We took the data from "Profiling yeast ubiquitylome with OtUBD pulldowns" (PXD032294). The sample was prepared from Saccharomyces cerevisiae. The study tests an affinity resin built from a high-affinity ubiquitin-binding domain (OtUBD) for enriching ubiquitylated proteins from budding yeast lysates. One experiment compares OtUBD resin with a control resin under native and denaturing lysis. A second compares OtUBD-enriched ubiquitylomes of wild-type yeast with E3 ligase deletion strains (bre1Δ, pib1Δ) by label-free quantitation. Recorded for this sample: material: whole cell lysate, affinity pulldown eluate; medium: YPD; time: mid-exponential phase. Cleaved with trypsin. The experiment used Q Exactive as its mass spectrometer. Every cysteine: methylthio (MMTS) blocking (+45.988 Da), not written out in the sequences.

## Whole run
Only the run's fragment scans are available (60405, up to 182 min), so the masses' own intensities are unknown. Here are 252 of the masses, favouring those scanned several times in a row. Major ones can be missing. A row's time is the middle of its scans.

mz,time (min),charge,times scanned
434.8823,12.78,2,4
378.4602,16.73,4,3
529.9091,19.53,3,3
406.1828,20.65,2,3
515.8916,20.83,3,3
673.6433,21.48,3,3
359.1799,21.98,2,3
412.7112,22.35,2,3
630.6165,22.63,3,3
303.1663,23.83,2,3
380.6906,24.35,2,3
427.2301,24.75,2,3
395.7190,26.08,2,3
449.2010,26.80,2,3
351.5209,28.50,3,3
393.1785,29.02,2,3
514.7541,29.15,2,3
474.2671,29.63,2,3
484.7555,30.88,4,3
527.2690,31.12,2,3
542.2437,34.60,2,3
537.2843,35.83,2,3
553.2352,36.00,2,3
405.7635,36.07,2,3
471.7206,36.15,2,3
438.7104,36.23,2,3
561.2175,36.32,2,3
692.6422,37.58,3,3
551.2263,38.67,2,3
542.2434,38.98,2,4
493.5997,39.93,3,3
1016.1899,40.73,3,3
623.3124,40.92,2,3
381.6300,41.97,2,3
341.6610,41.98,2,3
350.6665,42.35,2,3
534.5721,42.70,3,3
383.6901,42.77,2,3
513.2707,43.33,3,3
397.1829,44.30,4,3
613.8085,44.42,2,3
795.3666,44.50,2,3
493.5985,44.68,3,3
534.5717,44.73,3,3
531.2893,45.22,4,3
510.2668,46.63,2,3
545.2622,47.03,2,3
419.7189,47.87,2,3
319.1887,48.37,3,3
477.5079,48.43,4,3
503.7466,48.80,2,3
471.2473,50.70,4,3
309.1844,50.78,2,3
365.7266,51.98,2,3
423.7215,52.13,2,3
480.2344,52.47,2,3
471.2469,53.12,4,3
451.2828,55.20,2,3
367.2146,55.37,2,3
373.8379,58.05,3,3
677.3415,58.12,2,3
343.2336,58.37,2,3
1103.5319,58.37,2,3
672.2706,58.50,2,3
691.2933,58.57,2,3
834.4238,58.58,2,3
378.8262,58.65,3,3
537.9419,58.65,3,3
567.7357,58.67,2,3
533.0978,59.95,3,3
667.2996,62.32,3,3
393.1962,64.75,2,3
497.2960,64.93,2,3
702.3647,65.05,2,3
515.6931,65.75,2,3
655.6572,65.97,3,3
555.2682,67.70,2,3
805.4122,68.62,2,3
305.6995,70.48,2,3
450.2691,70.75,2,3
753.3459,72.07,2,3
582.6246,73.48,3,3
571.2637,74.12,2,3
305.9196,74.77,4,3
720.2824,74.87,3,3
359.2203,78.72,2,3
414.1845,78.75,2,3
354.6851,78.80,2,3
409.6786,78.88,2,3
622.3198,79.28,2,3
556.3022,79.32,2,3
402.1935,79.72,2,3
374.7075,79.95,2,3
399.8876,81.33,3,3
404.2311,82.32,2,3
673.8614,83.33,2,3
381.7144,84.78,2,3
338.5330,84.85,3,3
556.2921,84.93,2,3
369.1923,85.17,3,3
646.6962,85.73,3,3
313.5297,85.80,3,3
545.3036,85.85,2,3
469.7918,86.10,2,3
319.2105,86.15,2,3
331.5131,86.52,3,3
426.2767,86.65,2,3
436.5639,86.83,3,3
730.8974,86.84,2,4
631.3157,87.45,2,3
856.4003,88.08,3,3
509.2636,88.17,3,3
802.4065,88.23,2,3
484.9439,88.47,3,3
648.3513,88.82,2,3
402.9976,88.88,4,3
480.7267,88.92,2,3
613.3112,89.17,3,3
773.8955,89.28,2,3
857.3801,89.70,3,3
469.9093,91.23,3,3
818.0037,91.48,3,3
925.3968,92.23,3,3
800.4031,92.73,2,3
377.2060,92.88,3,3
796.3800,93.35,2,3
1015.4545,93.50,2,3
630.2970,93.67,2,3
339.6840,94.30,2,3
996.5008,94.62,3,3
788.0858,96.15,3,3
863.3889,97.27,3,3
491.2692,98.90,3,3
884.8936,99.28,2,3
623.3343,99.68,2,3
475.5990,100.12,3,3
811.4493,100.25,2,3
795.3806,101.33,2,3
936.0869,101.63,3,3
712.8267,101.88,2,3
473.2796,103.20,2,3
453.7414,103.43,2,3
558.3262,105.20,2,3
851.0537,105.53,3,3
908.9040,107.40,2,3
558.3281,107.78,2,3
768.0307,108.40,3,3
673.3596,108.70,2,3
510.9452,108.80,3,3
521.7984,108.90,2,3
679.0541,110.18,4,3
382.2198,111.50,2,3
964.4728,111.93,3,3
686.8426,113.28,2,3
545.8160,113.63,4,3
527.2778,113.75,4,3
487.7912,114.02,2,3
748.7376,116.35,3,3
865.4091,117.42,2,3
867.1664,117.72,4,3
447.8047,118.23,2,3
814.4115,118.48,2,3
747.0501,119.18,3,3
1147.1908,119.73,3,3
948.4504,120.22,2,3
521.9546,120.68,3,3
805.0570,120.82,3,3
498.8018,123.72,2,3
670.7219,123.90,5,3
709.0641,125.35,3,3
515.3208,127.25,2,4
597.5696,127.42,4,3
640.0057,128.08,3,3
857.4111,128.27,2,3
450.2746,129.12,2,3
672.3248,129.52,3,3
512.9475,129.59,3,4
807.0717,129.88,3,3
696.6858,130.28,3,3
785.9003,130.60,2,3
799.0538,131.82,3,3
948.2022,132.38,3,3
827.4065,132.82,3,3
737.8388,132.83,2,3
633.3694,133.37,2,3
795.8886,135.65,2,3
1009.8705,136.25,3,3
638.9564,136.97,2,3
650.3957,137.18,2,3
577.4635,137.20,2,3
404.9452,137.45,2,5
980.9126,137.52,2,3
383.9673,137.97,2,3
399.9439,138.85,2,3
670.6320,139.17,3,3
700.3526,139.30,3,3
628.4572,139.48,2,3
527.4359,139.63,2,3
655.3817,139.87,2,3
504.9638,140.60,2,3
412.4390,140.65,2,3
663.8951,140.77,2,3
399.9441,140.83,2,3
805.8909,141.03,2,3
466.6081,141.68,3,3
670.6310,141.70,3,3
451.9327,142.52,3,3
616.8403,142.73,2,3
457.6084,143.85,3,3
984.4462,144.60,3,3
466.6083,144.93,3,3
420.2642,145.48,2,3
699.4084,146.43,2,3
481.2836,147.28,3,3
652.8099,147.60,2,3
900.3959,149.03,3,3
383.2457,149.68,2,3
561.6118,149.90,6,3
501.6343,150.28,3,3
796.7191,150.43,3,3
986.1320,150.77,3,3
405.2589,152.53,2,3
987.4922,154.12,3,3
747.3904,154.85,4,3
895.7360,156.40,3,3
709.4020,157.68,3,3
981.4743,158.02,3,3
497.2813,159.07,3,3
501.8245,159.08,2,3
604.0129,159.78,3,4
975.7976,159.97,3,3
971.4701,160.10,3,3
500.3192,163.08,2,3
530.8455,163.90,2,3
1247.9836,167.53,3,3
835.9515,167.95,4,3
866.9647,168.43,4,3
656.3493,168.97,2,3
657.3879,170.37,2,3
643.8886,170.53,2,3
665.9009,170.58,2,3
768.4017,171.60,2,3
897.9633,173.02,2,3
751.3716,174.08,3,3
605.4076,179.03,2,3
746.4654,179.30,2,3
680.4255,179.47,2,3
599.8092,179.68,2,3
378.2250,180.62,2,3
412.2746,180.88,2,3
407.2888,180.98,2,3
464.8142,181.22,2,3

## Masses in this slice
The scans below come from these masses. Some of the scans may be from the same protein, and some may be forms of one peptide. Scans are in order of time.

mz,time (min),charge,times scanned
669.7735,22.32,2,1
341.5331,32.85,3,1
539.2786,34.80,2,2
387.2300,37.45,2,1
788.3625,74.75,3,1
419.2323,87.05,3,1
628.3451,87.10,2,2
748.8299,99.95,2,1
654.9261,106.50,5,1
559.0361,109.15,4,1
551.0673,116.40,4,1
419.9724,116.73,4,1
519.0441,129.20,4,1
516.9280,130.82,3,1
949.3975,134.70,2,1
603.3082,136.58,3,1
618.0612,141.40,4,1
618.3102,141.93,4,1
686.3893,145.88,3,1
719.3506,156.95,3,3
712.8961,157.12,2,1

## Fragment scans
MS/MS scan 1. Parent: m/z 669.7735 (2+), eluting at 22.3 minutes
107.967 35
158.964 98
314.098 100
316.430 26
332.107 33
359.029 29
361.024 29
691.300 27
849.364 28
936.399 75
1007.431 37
Interpreted peaks:
  691.300 y(6)
  849.364 y(8)
  936.399 y(9)
  1007.431 y(10)
  332.107 b(3)
  314.098 b(3)-H2O
Rank 1: DSEASSANSDEAR
Match probability: 90%

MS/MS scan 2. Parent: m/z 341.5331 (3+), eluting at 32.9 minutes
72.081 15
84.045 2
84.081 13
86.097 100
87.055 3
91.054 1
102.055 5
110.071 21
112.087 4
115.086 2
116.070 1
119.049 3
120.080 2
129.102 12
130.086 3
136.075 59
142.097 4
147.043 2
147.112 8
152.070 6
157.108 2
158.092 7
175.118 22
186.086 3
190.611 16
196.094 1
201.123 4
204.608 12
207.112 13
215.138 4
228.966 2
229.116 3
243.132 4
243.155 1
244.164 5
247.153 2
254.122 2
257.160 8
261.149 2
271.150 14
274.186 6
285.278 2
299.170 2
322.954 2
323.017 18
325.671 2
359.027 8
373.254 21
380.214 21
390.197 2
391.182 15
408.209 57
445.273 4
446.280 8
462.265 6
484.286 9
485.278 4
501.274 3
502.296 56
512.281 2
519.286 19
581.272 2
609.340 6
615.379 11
Interpreted peaks:
  175.118 y(1)
  274.186 y(2)
  373.254 y(3)
  502.296 y(4)
  615.379 y(5)
  271.150 b(2)
  408.209 b(3)
  204.608 b(3)++
  261.149 b(4)++
  325.671 b(5)++
  157.108 y(1)-H2O
  158.092 y(1)-NH3
  257.160 y(2)-NH3
  484.286 y(4)-H2O
  254.122 b(2)-NH3
  390.197 b(3)-H2O
  391.182 b(3)-NH3
  196.094 b(3)-NH3++
  243.155 a(2)
  380.214 a(3)
  201.123 internal EV-CO
  215.138 internal IE-CO
  229.116 internal EV
  243.132 internal IE
  72.081 Imm-V
  84.045 Imm-E-H2O
  86.097 Imm-L/I
  87.055 Imm-N
  102.055 Imm-E
  110.071 Imm-H
  112.087 Imm-R-NH3
Rank 1: RNHIEVVR
Match probability: 99%

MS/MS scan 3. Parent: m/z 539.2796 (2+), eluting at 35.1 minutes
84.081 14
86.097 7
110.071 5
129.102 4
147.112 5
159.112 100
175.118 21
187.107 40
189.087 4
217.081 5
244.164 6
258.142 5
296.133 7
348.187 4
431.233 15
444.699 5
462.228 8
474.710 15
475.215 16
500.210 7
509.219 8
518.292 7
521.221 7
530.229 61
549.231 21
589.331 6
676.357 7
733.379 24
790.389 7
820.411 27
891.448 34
Interpreted peaks:
  147.112 y(1)
  348.187 y(3)
  518.292 y(5)
  589.331 y(6)
  676.357 y(7)
  733.379 y(8)
  820.411 y(9)
  891.448 y(10)
  187.107 b(2)
  258.142 b(3)
  129.102 y(1)-H2O
  159.112 a(2)
  84.081 Imm-K-NH3
  86.097 Imm-L/I
Rank 1: SVASGSAGLNSK
Match probability: 99%

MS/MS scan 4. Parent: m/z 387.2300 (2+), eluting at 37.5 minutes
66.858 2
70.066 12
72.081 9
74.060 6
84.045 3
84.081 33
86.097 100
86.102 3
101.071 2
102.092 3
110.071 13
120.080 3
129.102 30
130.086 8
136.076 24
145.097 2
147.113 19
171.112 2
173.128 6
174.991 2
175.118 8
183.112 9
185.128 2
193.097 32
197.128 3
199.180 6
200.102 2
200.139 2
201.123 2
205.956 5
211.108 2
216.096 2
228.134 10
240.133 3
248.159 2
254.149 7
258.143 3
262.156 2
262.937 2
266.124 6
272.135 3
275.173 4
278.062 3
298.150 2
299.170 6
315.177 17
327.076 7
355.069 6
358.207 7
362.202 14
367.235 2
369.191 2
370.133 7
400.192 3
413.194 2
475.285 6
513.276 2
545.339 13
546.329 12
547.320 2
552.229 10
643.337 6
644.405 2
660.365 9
Interpreted peaks:
  147.113 y(1)
  275.173 y(2)
  362.202 y(3)
  475.285 y(4)
  546.329 y(5)
  660.365 y(6)
  228.134 b(2)
  299.170 b(3)
  129.102 y(1)-H2O
  130.086 y(1)-NH3
  258.143 y(2)-NH3
  643.337 y(6)-NH3
  211.108 b(2)-NH3
  200.139 a(2)
  84.045 Imm-Q-NH3
  84.081 Imm-K-NH3
  86.097 Imm-L/I
  101.071 Imm-Q
Rank 1: LNALSQK
Match probability: 99%

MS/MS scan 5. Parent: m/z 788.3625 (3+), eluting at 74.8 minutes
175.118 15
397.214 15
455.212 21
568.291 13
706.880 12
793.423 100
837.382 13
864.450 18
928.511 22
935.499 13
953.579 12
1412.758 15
Interpreted peaks:
  175.118 y(1)
  793.423 y(6)
  397.214 y(6)++
  864.450 y(7)
  935.499 y(8)
  568.291 y(10)++
Rank 1: EPYPDTTSSYSEAAAPEYTKR
Match probability: 90%

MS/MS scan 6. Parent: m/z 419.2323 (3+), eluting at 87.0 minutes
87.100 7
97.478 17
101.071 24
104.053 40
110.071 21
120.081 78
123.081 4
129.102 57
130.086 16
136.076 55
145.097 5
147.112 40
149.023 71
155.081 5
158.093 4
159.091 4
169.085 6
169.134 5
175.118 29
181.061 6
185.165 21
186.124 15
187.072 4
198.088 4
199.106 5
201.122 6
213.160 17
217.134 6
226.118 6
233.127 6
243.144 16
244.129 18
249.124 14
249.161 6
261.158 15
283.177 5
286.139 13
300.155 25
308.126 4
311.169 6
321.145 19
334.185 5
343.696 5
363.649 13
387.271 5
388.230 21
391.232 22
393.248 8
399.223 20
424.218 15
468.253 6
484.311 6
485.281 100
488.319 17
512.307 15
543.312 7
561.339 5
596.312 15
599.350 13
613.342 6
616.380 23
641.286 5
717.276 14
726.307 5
Interpreted peaks:
  175.118 y(1)
  388.230 y(4)
  485.281 y(5)
  243.144 y(5)++
  613.342 y(6)
  213.160 b(2)
  399.223 b(4)
  512.307 b(5)
  158.093 y(1)-NH3
  468.253 y(5)-NH3
  596.312 y(6)-NH3
  185.165 a(2)
  484.311 a(5)
  286.139 internal VGE
  300.155 internal GEL
  311.169 internal PGGV
  101.071 Imm-Q
  104.053 Imm-M
Rank 1: IVGELMQPGGVR
Match probability: 99%

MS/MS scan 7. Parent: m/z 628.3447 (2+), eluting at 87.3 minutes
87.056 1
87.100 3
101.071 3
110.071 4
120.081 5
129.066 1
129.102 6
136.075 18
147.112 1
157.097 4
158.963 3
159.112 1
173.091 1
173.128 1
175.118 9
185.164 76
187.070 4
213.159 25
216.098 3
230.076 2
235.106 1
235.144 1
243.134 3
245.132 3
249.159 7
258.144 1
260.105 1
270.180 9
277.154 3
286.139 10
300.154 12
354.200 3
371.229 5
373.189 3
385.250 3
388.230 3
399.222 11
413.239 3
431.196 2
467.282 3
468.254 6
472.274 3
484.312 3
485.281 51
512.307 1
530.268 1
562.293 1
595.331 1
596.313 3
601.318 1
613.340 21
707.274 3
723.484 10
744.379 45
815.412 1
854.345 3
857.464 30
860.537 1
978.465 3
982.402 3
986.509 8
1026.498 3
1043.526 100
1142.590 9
Same neutral mass as scan 6, at another charge and at about the same time. Recurring here: that scan's b(2), b(4), b(5), y(1), y(4), y(5) and y(6).
Interpreted peaks:
  175.118 y(1)
  388.230 y(4)
  485.281 y(5)
  613.340 y(6)
  744.379 y(7)
  857.464 y(8)
  986.509 y(9)
  1043.526 y(10)
  1142.590 y(11)
  213.159 b(2)
  270.180 b(3)
  399.222 b(4)
  512.307 b(5)
  468.254 y(5)-NH3
  596.313 y(6)-NH3
  1026.498 y(10)-NH3
  185.164 a(2)
  371.229 a(4)
  484.312 a(5)
  129.102 internal VG-CO
  157.097 internal VG
  187.070 internal GE
  243.134 internal EL
  245.132 internal LM
  260.105 internal MQ
  286.139 internal VGE
  300.154 internal GEL
  373.189 internal LMQ
  431.196 internal GELM
  101.071 Imm-Q
Rank 1: IVGELMQPGGVR
Match probability: 99%

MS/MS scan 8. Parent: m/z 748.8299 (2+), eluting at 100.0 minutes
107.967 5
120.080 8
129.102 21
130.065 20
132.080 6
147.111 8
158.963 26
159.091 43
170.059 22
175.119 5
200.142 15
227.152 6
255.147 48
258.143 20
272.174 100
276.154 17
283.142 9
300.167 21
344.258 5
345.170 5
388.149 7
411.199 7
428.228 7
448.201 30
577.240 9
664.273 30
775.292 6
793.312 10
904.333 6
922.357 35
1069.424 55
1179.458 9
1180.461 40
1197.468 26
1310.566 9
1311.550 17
Interpreted peaks:
  147.111 y(1)
  276.154 y(2)
  448.201 y(4)
  577.240 y(5)
  664.273 y(6)
  793.312 y(7)
  922.357 y(8)
  1069.424 y(9)
  1197.468 y(10)
  1310.566 y(11)
  300.167 b(2)
  428.228 b(3)
  129.102 y(1)-H2O
  258.143 y(2)-H2O
  775.292 y(7)-H2O
  388.149 y(7)-H2O++
  904.333 y(8)-H2O
  1179.458 y(10)-H2O
  1180.461 y(10)-NH3
  411.199 b(3)-NH3
  272.174 a(2)
  120.080 Imm-F
  159.091 Imm-W
Rank 1: WLQFEESEGDEK
Match probability: 99%

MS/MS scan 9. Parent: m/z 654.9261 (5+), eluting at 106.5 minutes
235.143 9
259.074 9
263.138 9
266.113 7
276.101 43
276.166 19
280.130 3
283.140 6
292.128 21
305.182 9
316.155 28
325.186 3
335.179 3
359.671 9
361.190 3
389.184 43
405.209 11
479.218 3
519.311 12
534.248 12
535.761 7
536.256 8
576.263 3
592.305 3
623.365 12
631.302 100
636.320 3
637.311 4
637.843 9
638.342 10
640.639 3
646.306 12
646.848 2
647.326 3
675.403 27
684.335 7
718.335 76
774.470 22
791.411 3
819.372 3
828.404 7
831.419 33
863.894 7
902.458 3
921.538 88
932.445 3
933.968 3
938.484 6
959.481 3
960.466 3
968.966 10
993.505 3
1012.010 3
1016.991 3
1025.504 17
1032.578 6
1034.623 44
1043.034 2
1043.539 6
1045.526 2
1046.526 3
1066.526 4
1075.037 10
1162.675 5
Interpreted peaks:
  276.166 y(2)
  405.209 y(3)
  534.248 y(4)
  631.302 y(5)
  316.155 y(5)++
  718.335 y(6)
  359.671 y(6)++
  831.419 y(7)
  959.481 y(8)
  283.140 b(3)
  479.218 b(9)++
  535.761 b(10)++
  592.305 b(11)++
  863.894 b(16)++
  576.263 b(16)+++
  968.966 b(18)++
  646.306 b(18)+++
  1025.504 b(19)++
  1075.037 b(20)++
  266.113 b(3)-NH3
  1016.991 b(19)-NH3++
  1066.526 b(20)-NH3++
  235.143 internal VY-CO
  263.138 internal VY
  292.128 internal YQ
Rank 1: NPAPM(ox)HGHVILGSDHM(ox)PILVYQISPEETR
Match probability: 99%

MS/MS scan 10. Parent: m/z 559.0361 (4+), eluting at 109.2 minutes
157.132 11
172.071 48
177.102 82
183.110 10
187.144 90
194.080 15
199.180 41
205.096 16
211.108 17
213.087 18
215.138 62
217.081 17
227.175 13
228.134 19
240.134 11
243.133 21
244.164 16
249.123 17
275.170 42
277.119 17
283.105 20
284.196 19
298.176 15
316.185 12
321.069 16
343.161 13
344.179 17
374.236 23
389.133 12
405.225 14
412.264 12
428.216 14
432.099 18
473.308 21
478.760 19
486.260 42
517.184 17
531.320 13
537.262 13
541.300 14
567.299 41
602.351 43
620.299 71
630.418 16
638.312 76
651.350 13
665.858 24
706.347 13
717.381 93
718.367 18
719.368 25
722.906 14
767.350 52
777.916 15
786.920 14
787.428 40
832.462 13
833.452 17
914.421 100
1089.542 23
Interpreted peaks:
  275.170 y(3)
  374.236 y(4)
  473.308 y(5)
  602.351 y(6)
  717.381 y(7)
  1089.542 y(10)
  665.858 y(12)++
  786.920 y(14)++
  228.134 b(2)
  478.760 y(9)-H2O++
  777.916 y(14)-H2O++
  211.108 b(2)-NH3
  321.069 internal GNC
Rank 1: VQGNCIEILKDEKN(deam)EVVGAK
Match probability: 90%

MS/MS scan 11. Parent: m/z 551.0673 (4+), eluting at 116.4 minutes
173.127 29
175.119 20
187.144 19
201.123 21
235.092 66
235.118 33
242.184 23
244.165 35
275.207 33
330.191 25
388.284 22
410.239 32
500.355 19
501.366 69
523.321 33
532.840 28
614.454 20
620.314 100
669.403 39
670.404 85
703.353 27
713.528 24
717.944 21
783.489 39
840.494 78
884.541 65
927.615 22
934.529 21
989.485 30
Interpreted peaks:
  275.207 y(2)
  388.284 y(3)
  501.366 y(4)
  614.454 y(5)
  713.528 y(6)
  927.615 y(8)
  532.840 y(9)++
  717.944 y(13)++
  235.118 b(2)
  620.314 b(7)
  330.191 b(3)-H2O
Rank 1: HPLTGGGM(ox)TVGLHDVVLLIKK
Match probability: 99%

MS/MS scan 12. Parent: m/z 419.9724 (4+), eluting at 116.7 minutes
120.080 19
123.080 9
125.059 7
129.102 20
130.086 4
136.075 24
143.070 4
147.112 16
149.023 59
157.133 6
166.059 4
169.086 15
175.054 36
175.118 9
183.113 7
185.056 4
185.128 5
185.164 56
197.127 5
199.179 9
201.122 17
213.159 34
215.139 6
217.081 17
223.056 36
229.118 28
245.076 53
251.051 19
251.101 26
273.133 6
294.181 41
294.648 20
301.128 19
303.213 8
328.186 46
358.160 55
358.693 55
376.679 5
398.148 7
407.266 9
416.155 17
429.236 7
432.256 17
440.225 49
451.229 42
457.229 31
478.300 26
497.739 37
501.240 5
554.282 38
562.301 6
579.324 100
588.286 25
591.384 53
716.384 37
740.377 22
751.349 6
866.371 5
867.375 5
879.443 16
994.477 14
Interpreted peaks:
  147.112 y(1)
  303.213 y(2)
  432.256 y(3)
  579.324 y(4)
  716.384 y(5)
  358.693 y(5)++
  879.443 y(6)
  440.225 y(6)++
  994.477 y(7)
  497.739 y(7)++
  554.282 y(8)++
  213.159 b(2)
  328.186 b(3)
  457.229 b(4)
  129.102 y(1)-H2O
  130.086 y(1)-NH3
  562.301 y(4)-NH3
  185.164 a(2)
  429.236 a(4)
  201.122 internal LD-CO
  217.081 internal DE-CO
  229.118 internal LD
  245.076 internal DE
  273.133 internal YH-CO
  301.128 internal YH
  358.160 internal LDE
  416.155 internal DYH
  120.080 Imm-F
  136.075 Imm-Y
Rank 1: VLDELLDYHFERK
Match probability: 99%

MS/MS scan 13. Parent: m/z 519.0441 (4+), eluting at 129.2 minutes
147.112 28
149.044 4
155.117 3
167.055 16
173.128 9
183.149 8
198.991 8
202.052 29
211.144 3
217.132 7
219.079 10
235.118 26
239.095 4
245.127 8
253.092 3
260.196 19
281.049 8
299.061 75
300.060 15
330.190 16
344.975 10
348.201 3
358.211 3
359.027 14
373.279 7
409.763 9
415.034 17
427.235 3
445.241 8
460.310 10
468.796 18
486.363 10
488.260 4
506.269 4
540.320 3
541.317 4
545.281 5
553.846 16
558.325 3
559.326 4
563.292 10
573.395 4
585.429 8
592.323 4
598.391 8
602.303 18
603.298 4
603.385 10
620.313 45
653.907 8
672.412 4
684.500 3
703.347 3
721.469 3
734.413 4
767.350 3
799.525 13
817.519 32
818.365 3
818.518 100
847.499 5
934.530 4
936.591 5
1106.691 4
Against scan 11, the neutral mass is about 128.09 Da lighter. Shared peaks include scan 11's b(2) and b(7). Shifted by that mass: that scan's y(2) to 147.112 (y(1) here), y(3) to 260.196 (y(2) here), y(4) to 373.279 (y(3) here), y(5) to 486.363 (y(4) here), y(6) to 585.429 (y(5) here).
Interpreted peaks:
  147.112 y(1)
  260.196 y(2)
  373.279 y(3)
  486.363 y(4)
  585.429 y(5)
  684.500 y(6)
  799.525 y(7)
  936.591 y(8)
  468.796 y(8)++
  1106.691 y(10)
  553.846 y(10)++
  603.385 y(11)++
  653.907 y(12)++
  235.118 b(2)
  348.201 b(3)
  506.269 b(5)
  563.292 b(6)
  620.313 b(7)
  767.350 b(8)
  330.190 b(3)-H2O
  488.260 b(5)-H2O
  545.281 b(6)-H2O
  602.303 b(7)-H2O
  703.347 b(8)-CH4SO
Rank 1: HPLTGGGM(ox)TVGLHDVVLLIK
Match probability: 99%

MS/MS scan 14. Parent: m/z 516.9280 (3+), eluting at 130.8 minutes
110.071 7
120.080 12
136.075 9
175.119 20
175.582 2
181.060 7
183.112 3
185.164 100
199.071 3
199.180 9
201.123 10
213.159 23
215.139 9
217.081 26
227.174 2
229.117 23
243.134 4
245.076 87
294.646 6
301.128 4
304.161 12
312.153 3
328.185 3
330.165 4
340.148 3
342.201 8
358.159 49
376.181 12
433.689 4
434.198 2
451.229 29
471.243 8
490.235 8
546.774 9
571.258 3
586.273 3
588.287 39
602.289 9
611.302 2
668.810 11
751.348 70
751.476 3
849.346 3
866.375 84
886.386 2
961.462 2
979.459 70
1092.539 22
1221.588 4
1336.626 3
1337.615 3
Compared with scan 12, the neutral mass is about 128.10 Da lighter. Recurring here: scan 12's b(2) and b(3). Shifted by that mass, divided by the ion's charge: that scan's y(2) to 175.119 (y(1) here), y(3) to 304.161 (y(2) here), y(4) to 451.229 (y(3) here), y(5) to 588.287 (y(4) here), y(5)++ to 294.646 (y(4)++ here).
Interpreted peaks:
  175.119 y(1)
  304.161 y(2)
  451.229 y(3)
  588.287 y(4)
  294.646 y(4)++
  751.348 y(5)
  376.181 y(5)++
  866.375 y(6)
  433.689 y(6)++
  979.459 y(7)
  490.235 y(7)++
  1092.539 y(8)
  546.774 y(8)++
  1221.588 y(9)
  611.302 y(9)++
  1336.626 y(10)
  668.810 y(10)++
  213.159 b(2)
  328.185 b(3)
  434.198 y(3)-NH3
  571.258 y(4)-NH3
  849.346 y(6)-NH3
  961.462 y(7)-H2O
  602.289 y(9)-H2O++
  185.164 a(2)
  199.180 internal LL-CO
  201.123 internal LD-CO
  215.139 internal EL-CO
  217.081 internal DE-CO
  227.174 internal LL
  229.117 internal LD
  243.134 internal EL
  245.076 internal DE
  301.128 internal YH
  340.148 internal LDE-H2O
  342.201 internal LLD
  358.159 internal LDE
  471.243 internal LDEL
  110.071 Imm-H
  120.080 Imm-F
  136.075 Imm-Y
Rank 1: VLDELLDYHFER
Match probability: 99%

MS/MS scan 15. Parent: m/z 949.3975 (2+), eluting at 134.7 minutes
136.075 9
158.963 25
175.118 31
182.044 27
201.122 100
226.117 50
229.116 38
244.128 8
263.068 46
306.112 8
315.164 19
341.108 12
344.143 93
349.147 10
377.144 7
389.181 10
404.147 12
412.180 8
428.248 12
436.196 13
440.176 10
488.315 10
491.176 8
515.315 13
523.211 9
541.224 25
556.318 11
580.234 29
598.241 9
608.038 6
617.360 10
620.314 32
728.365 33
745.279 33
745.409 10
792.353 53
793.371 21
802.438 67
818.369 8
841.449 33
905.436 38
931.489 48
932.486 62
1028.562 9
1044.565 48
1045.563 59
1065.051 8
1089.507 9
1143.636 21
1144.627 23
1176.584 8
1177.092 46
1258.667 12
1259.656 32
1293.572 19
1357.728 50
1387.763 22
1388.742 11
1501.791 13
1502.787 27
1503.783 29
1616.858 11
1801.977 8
Interpreted peaks:
  175.118 y(1)
  436.196 y(3)
  620.314 y(5)
  341.108 b(3)
  440.176 b(4)
  541.224 b(5)
  598.241 b(6)
  745.279 b(7)
  556.318 y(5)-CH4SO
  728.365 y(7)-CH4SO
  841.449 y(8)-CH4SO
  1089.507 y(10)-CH4SO
  1293.572 y(12)-CH4SO
  523.211 b(5)-H2O
  580.234 b(6)-H2O
  412.180 a(4)
Rank 1: (pyro)-QNDVTGM(ox)CVIGDALNM(ox)R
Match probability: 99%

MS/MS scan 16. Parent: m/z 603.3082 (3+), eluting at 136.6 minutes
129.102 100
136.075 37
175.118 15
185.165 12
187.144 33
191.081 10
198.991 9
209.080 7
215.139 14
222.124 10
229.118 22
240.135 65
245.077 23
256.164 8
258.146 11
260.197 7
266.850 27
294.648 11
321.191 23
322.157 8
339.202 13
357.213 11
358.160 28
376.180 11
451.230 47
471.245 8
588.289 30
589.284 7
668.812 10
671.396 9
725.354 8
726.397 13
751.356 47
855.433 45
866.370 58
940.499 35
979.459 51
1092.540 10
Interpreted peaks:
  175.118 y(1)
  451.230 y(3)
  588.289 y(4)
  294.648 y(4)++
  751.356 y(5)
  376.180 y(5)++
  866.370 y(6)
  979.459 y(7)
  1092.540 y(8)
  668.812 y(10)++
  725.354 y(11)++
  258.146 b(2)
  357.213 b(3)
  240.135 b(2)-H2O
  339.202 b(3)-H2O
  229.118 internal LD
  245.077 internal DE
  358.160 internal LDE
  471.245 internal LDEL
  136.075 Imm-Y
Rank 1: EKVLDELLDYHFER as its M+2 isotope
Match probability: 99%

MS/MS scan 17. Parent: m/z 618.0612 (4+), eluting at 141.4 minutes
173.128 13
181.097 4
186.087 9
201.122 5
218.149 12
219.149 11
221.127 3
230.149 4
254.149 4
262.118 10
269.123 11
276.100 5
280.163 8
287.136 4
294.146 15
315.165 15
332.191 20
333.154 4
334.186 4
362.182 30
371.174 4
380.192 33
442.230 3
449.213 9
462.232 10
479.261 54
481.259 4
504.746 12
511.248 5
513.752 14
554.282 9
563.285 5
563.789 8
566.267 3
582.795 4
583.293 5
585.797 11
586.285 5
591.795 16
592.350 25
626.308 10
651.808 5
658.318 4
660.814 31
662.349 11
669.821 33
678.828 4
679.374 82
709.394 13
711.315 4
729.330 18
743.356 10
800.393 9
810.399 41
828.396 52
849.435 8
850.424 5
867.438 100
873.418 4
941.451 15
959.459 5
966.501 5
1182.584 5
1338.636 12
Interpreted peaks:
  218.149 y(2)
  332.191 y(3)
  479.261 y(4)
  679.374 y(6)
  867.438 y(8)
  966.501 y(9)
  585.797 y(22)++++
  380.192 b(3)
  729.330 b(6)
  828.396 b(7)
  513.752 b(9)++
  563.285 b(10)++
  1182.584 b(11)
  591.795 b(11)++
  678.828 b(13)++
  201.122 y(2)-NH3
  315.165 y(3)-NH3
  462.232 y(4)-NH3
  662.349 y(6)-NH3
  362.182 b(3)-H2O
  711.315 b(6)-H2O
  504.746 b(9)-H2O++
  554.282 b(10)-H2O++
  582.795 b(11)-H2O++
  626.308 b(12)-H2O++
  1338.636 b(13)-H2O
  669.821 b(13)-H2O++
  743.356 b(14)-H2O++
  186.087 internal NA
  262.118 internal FN
  276.100 internal GMS
  333.154 internal FNA
  334.186 internal HVP
  442.230 internal PTVGS
  449.213 internal PDHV
  583.293 b(11)-H2O++ isotope
Rank 1: ELHPDHVPTVGSSFVGMSLFNAK
Match probability: 99%

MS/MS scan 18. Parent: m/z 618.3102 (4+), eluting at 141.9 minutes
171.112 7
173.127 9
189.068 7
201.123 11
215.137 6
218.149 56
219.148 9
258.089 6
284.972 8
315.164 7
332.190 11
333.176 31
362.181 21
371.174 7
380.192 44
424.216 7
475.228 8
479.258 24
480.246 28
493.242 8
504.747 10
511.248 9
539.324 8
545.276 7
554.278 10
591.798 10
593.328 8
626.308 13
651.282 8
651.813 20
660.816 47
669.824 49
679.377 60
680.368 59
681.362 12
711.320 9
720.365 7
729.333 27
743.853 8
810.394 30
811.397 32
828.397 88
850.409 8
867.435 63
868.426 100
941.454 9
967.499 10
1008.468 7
Against scan 17, this peptide measures about 1.00 Da heavier. Shared peaks include scan 17's b(3), b(6), b(7), b(11)++ and y(2). Moved by the same mass: scan 17's y(4) to 480.246, y(6) to 680.368, y(8) to 868.426, y(9) to 967.499.
Interpreted peaks:
  218.149 y(2)
  333.176 y(3)
  480.246 y(4)
  593.328 y(5)
  680.368 y(6)
  811.397 y(7)
  868.426 y(8)
  967.499 y(9)
  380.192 b(3)
  729.333 b(6)
  828.397 b(7)
  591.798 b(11)++
  201.123 y(2)-NH3
  315.164 y(3)-H2O
  850.409 y(8)-H2O
  362.181 b(3)-H2O
  711.320 b(6)-H2O
  810.394 b(7)-H2O
  504.747 b(9)-H2O++
  554.278 b(10)-H2O++
  626.308 b(12)-H2O++
  669.824 b(13)-H2O++
  215.137 a(2)
  189.068 internal GM
Rank 1: ELHPDHVPTVGSSFVGMSLFN(deam)AK
Match probability: 98%

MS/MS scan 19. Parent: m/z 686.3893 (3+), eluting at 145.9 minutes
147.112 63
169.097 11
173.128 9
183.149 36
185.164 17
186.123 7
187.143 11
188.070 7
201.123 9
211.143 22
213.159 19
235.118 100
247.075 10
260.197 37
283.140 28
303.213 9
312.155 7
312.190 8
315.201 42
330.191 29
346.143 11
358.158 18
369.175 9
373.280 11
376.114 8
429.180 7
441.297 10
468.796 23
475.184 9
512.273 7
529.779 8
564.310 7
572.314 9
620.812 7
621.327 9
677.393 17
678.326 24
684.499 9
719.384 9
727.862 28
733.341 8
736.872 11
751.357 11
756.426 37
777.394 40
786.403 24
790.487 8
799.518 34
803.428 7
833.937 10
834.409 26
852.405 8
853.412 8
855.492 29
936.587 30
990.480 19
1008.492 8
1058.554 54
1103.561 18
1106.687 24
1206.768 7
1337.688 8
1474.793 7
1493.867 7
Relative to scan 13, this peptide measures about 16.00 Da lighter. Recurring here: scan 13's y(1), y(2), y(3), y(6), y(7), y(8), y(8)++ and y(10). Moved by the same mass: that scan's b(8) to 751.357.
Interpreted peaks:
  147.112 y(1)
  260.197 y(2)
  373.280 y(3)
  187.143 y(3)++
  684.499 y(6)
  799.518 y(7)
  936.587 y(8)
  468.796 y(8)++
  1106.687 y(10)
  855.492 y(17)++
  235.118 b(2)
  751.357 b(8)
  852.405 b(9)
  1008.492 b(11)
  736.872 b(15)++
  786.403 b(16)++
  330.191 b(3)-H2O
  733.341 b(8)-H2O
  990.480 b(11)-H2O
  1103.561 b(12)-H2O
  620.812 b(13)-H2O++
  678.326 b(14)-H2O++
  727.862 b(15)-H2O++
  777.394 b(16)-H2O++
  833.937 b(17)-H2O++
  173.128 internal TV-CO
  183.149 internal PL-CO
  185.164 internal VL-CO
  201.123 internal TV
  211.143 internal PL
  213.159 internal VL
  312.190 internal PLT
  853.412 b(9) isotope
Rank 1: HPLTGGGMTVGLHDVVLLIK
Match probability: 99%

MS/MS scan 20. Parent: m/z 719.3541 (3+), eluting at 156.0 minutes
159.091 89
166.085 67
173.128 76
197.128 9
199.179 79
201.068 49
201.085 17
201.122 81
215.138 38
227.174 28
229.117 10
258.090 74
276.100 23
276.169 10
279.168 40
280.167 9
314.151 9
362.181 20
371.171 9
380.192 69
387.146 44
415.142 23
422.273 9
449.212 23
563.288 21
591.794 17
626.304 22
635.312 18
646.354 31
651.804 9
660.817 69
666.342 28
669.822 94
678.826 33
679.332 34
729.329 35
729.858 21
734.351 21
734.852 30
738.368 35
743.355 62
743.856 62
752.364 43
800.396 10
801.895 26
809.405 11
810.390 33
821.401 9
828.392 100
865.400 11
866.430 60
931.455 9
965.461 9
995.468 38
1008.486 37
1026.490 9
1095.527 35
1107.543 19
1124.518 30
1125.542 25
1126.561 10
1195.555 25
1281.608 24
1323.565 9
Relative to scan 17, this peptide measures about 313.18 Da lighter. Shared peaks include that scan's b(3), b(6), b(7), b(10)++, b(11)++ and b(13)++. Shifted by that mass: scan 17's y(4) to 166.085 (y(1) here).
Interpreted peaks:
  166.085 y(1)
  279.168 y(2)
  800.396 y(7)
  380.192 b(3)
  729.329 b(6)
  828.392 b(7)
  1026.490 b(9)
  563.288 b(10)++
  591.794 b(11)++
  635.312 b(12)++
  678.826 b(13)++
  752.364 b(14)++
  801.895 b(15)++
  362.181 b(3)-H2O
  810.390 b(7)-H2O
  1008.486 b(9)-H2O
  1107.543 b(10)-H2O
  626.304 b(12)-H2O++
  669.822 b(13)-H2O++
  743.355 b(14)-H2O++
  821.401 b(16)-H2O++
  215.138 a(2)
  258.090 internal GMS-H2O
  276.100 internal GMS
  449.212 internal PDHV
  679.332 b(13)++ isotope
  743.856 b(14)-H2O++ isotope
Rank 1: ELHPDHVPTVGSSFVGMSLF
Match probability: 99%

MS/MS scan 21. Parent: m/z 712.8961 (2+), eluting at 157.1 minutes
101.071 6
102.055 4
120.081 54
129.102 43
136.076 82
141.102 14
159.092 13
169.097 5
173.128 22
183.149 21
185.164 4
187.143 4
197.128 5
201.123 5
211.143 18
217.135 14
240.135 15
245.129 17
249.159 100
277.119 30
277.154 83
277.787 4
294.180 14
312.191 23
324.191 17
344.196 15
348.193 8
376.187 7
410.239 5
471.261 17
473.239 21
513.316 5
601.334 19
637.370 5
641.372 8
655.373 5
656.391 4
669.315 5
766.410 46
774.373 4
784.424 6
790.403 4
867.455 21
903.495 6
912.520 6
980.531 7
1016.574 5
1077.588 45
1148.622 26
Interpreted peaks:
  294.180 y(2)
  766.410 y(6)
  867.455 y(7)
  980.531 y(8)
  1077.588 y(9)
  1148.622 y(10)
  277.154 b(2)
  348.193 b(3)
  903.495 b(8)
  641.372 b(6)-H2O
  249.159 a(2)
  141.102 internal AP-CO
  169.097 internal AP
  183.149 internal PL-CO
  211.143 internal PL
  245.129 internal PF
  312.191 internal PLT
  344.196 internal PFV
  376.187 internal FVE
  473.239 internal PFVE
  601.334 internal PFVEK
  102.055 Imm-E
  120.081 Imm-F
  136.076 Imm-Y
Rank 1: IYAPLTPFVEKF
Match probability: 99%

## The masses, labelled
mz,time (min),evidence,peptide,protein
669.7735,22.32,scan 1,DSEASSANSDEAR,RRP5
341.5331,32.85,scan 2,RNHIEVVR,RRP5
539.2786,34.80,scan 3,SVASGSAGLNSK,THO2
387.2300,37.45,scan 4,LNALSQK,THO2
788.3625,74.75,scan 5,EPYPDTTSSYSEAAAPEYTKR,THO2
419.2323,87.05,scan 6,IVGELMQPGGVR,ERG1
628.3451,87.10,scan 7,IVGELMQPGGVR,ERG1
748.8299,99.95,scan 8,WLQFEESEGDEK,RRP5
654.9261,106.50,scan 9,NPAPM(ox)HGHVILGSDHM(ox)PILVYQISPEETR,ERG1
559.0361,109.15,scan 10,VQGNCIEILKDEKN(deam)EVVGAK,ERG1
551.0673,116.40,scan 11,HPLTGGGM(ox)TVGLHDVVLLIKK,ERG1
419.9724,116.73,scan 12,VLDELLDYHFERK,ERG1
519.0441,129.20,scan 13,HPLTGGGM(ox)TVGLHDVVLLIK,ERG1
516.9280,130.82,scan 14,VLDELLDYHFER,ERG1
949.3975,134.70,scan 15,(pyro)-QNDVTGM(ox)CVIGDALNM(ox)R,ERG1
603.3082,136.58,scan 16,EKVLDELLDYHFER as its M+2 isotope,ERG1
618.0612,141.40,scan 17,ELHPDHVPTVGSSFVGMSLFNAK,ERG1
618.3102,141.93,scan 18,ELHPDHVPTVGSSFVGMSLFN(deam)AK,ERG1
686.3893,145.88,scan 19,HPLTGGGMTVGLHDVVLLIK,ERG1
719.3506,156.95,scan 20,ELHPDHVPTVGSSFVGMSLF,ERG1
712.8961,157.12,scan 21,IYAPLTPFVEKF,ALO1

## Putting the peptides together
- Scans 1, 2 and 8: 3 peptides of rRNA biogenesis protein RRP5 (RRP5, Q05022). These scans cover residues 92-104, 1615-1622 and 1695-1706 of its 1729 residues.
- Scans 3, 4 and 5: 3 peptides of THO complex subunit 2 (THO2, P53552). These scans cover residues 10-16, 1261-1272 and 1384-1404 of its 1597 residues.
- Scans 6, 7, 9, 10, 11, 12, 13, 14, 15, 16, 17, 18, 19 and 20: 11 peptides of Squalene epoxidase ERG1 (ERG1, P32476). These scans cover residues 57-68, 170-189, 218-269, 324-361 and 371-385 of its 496 residues.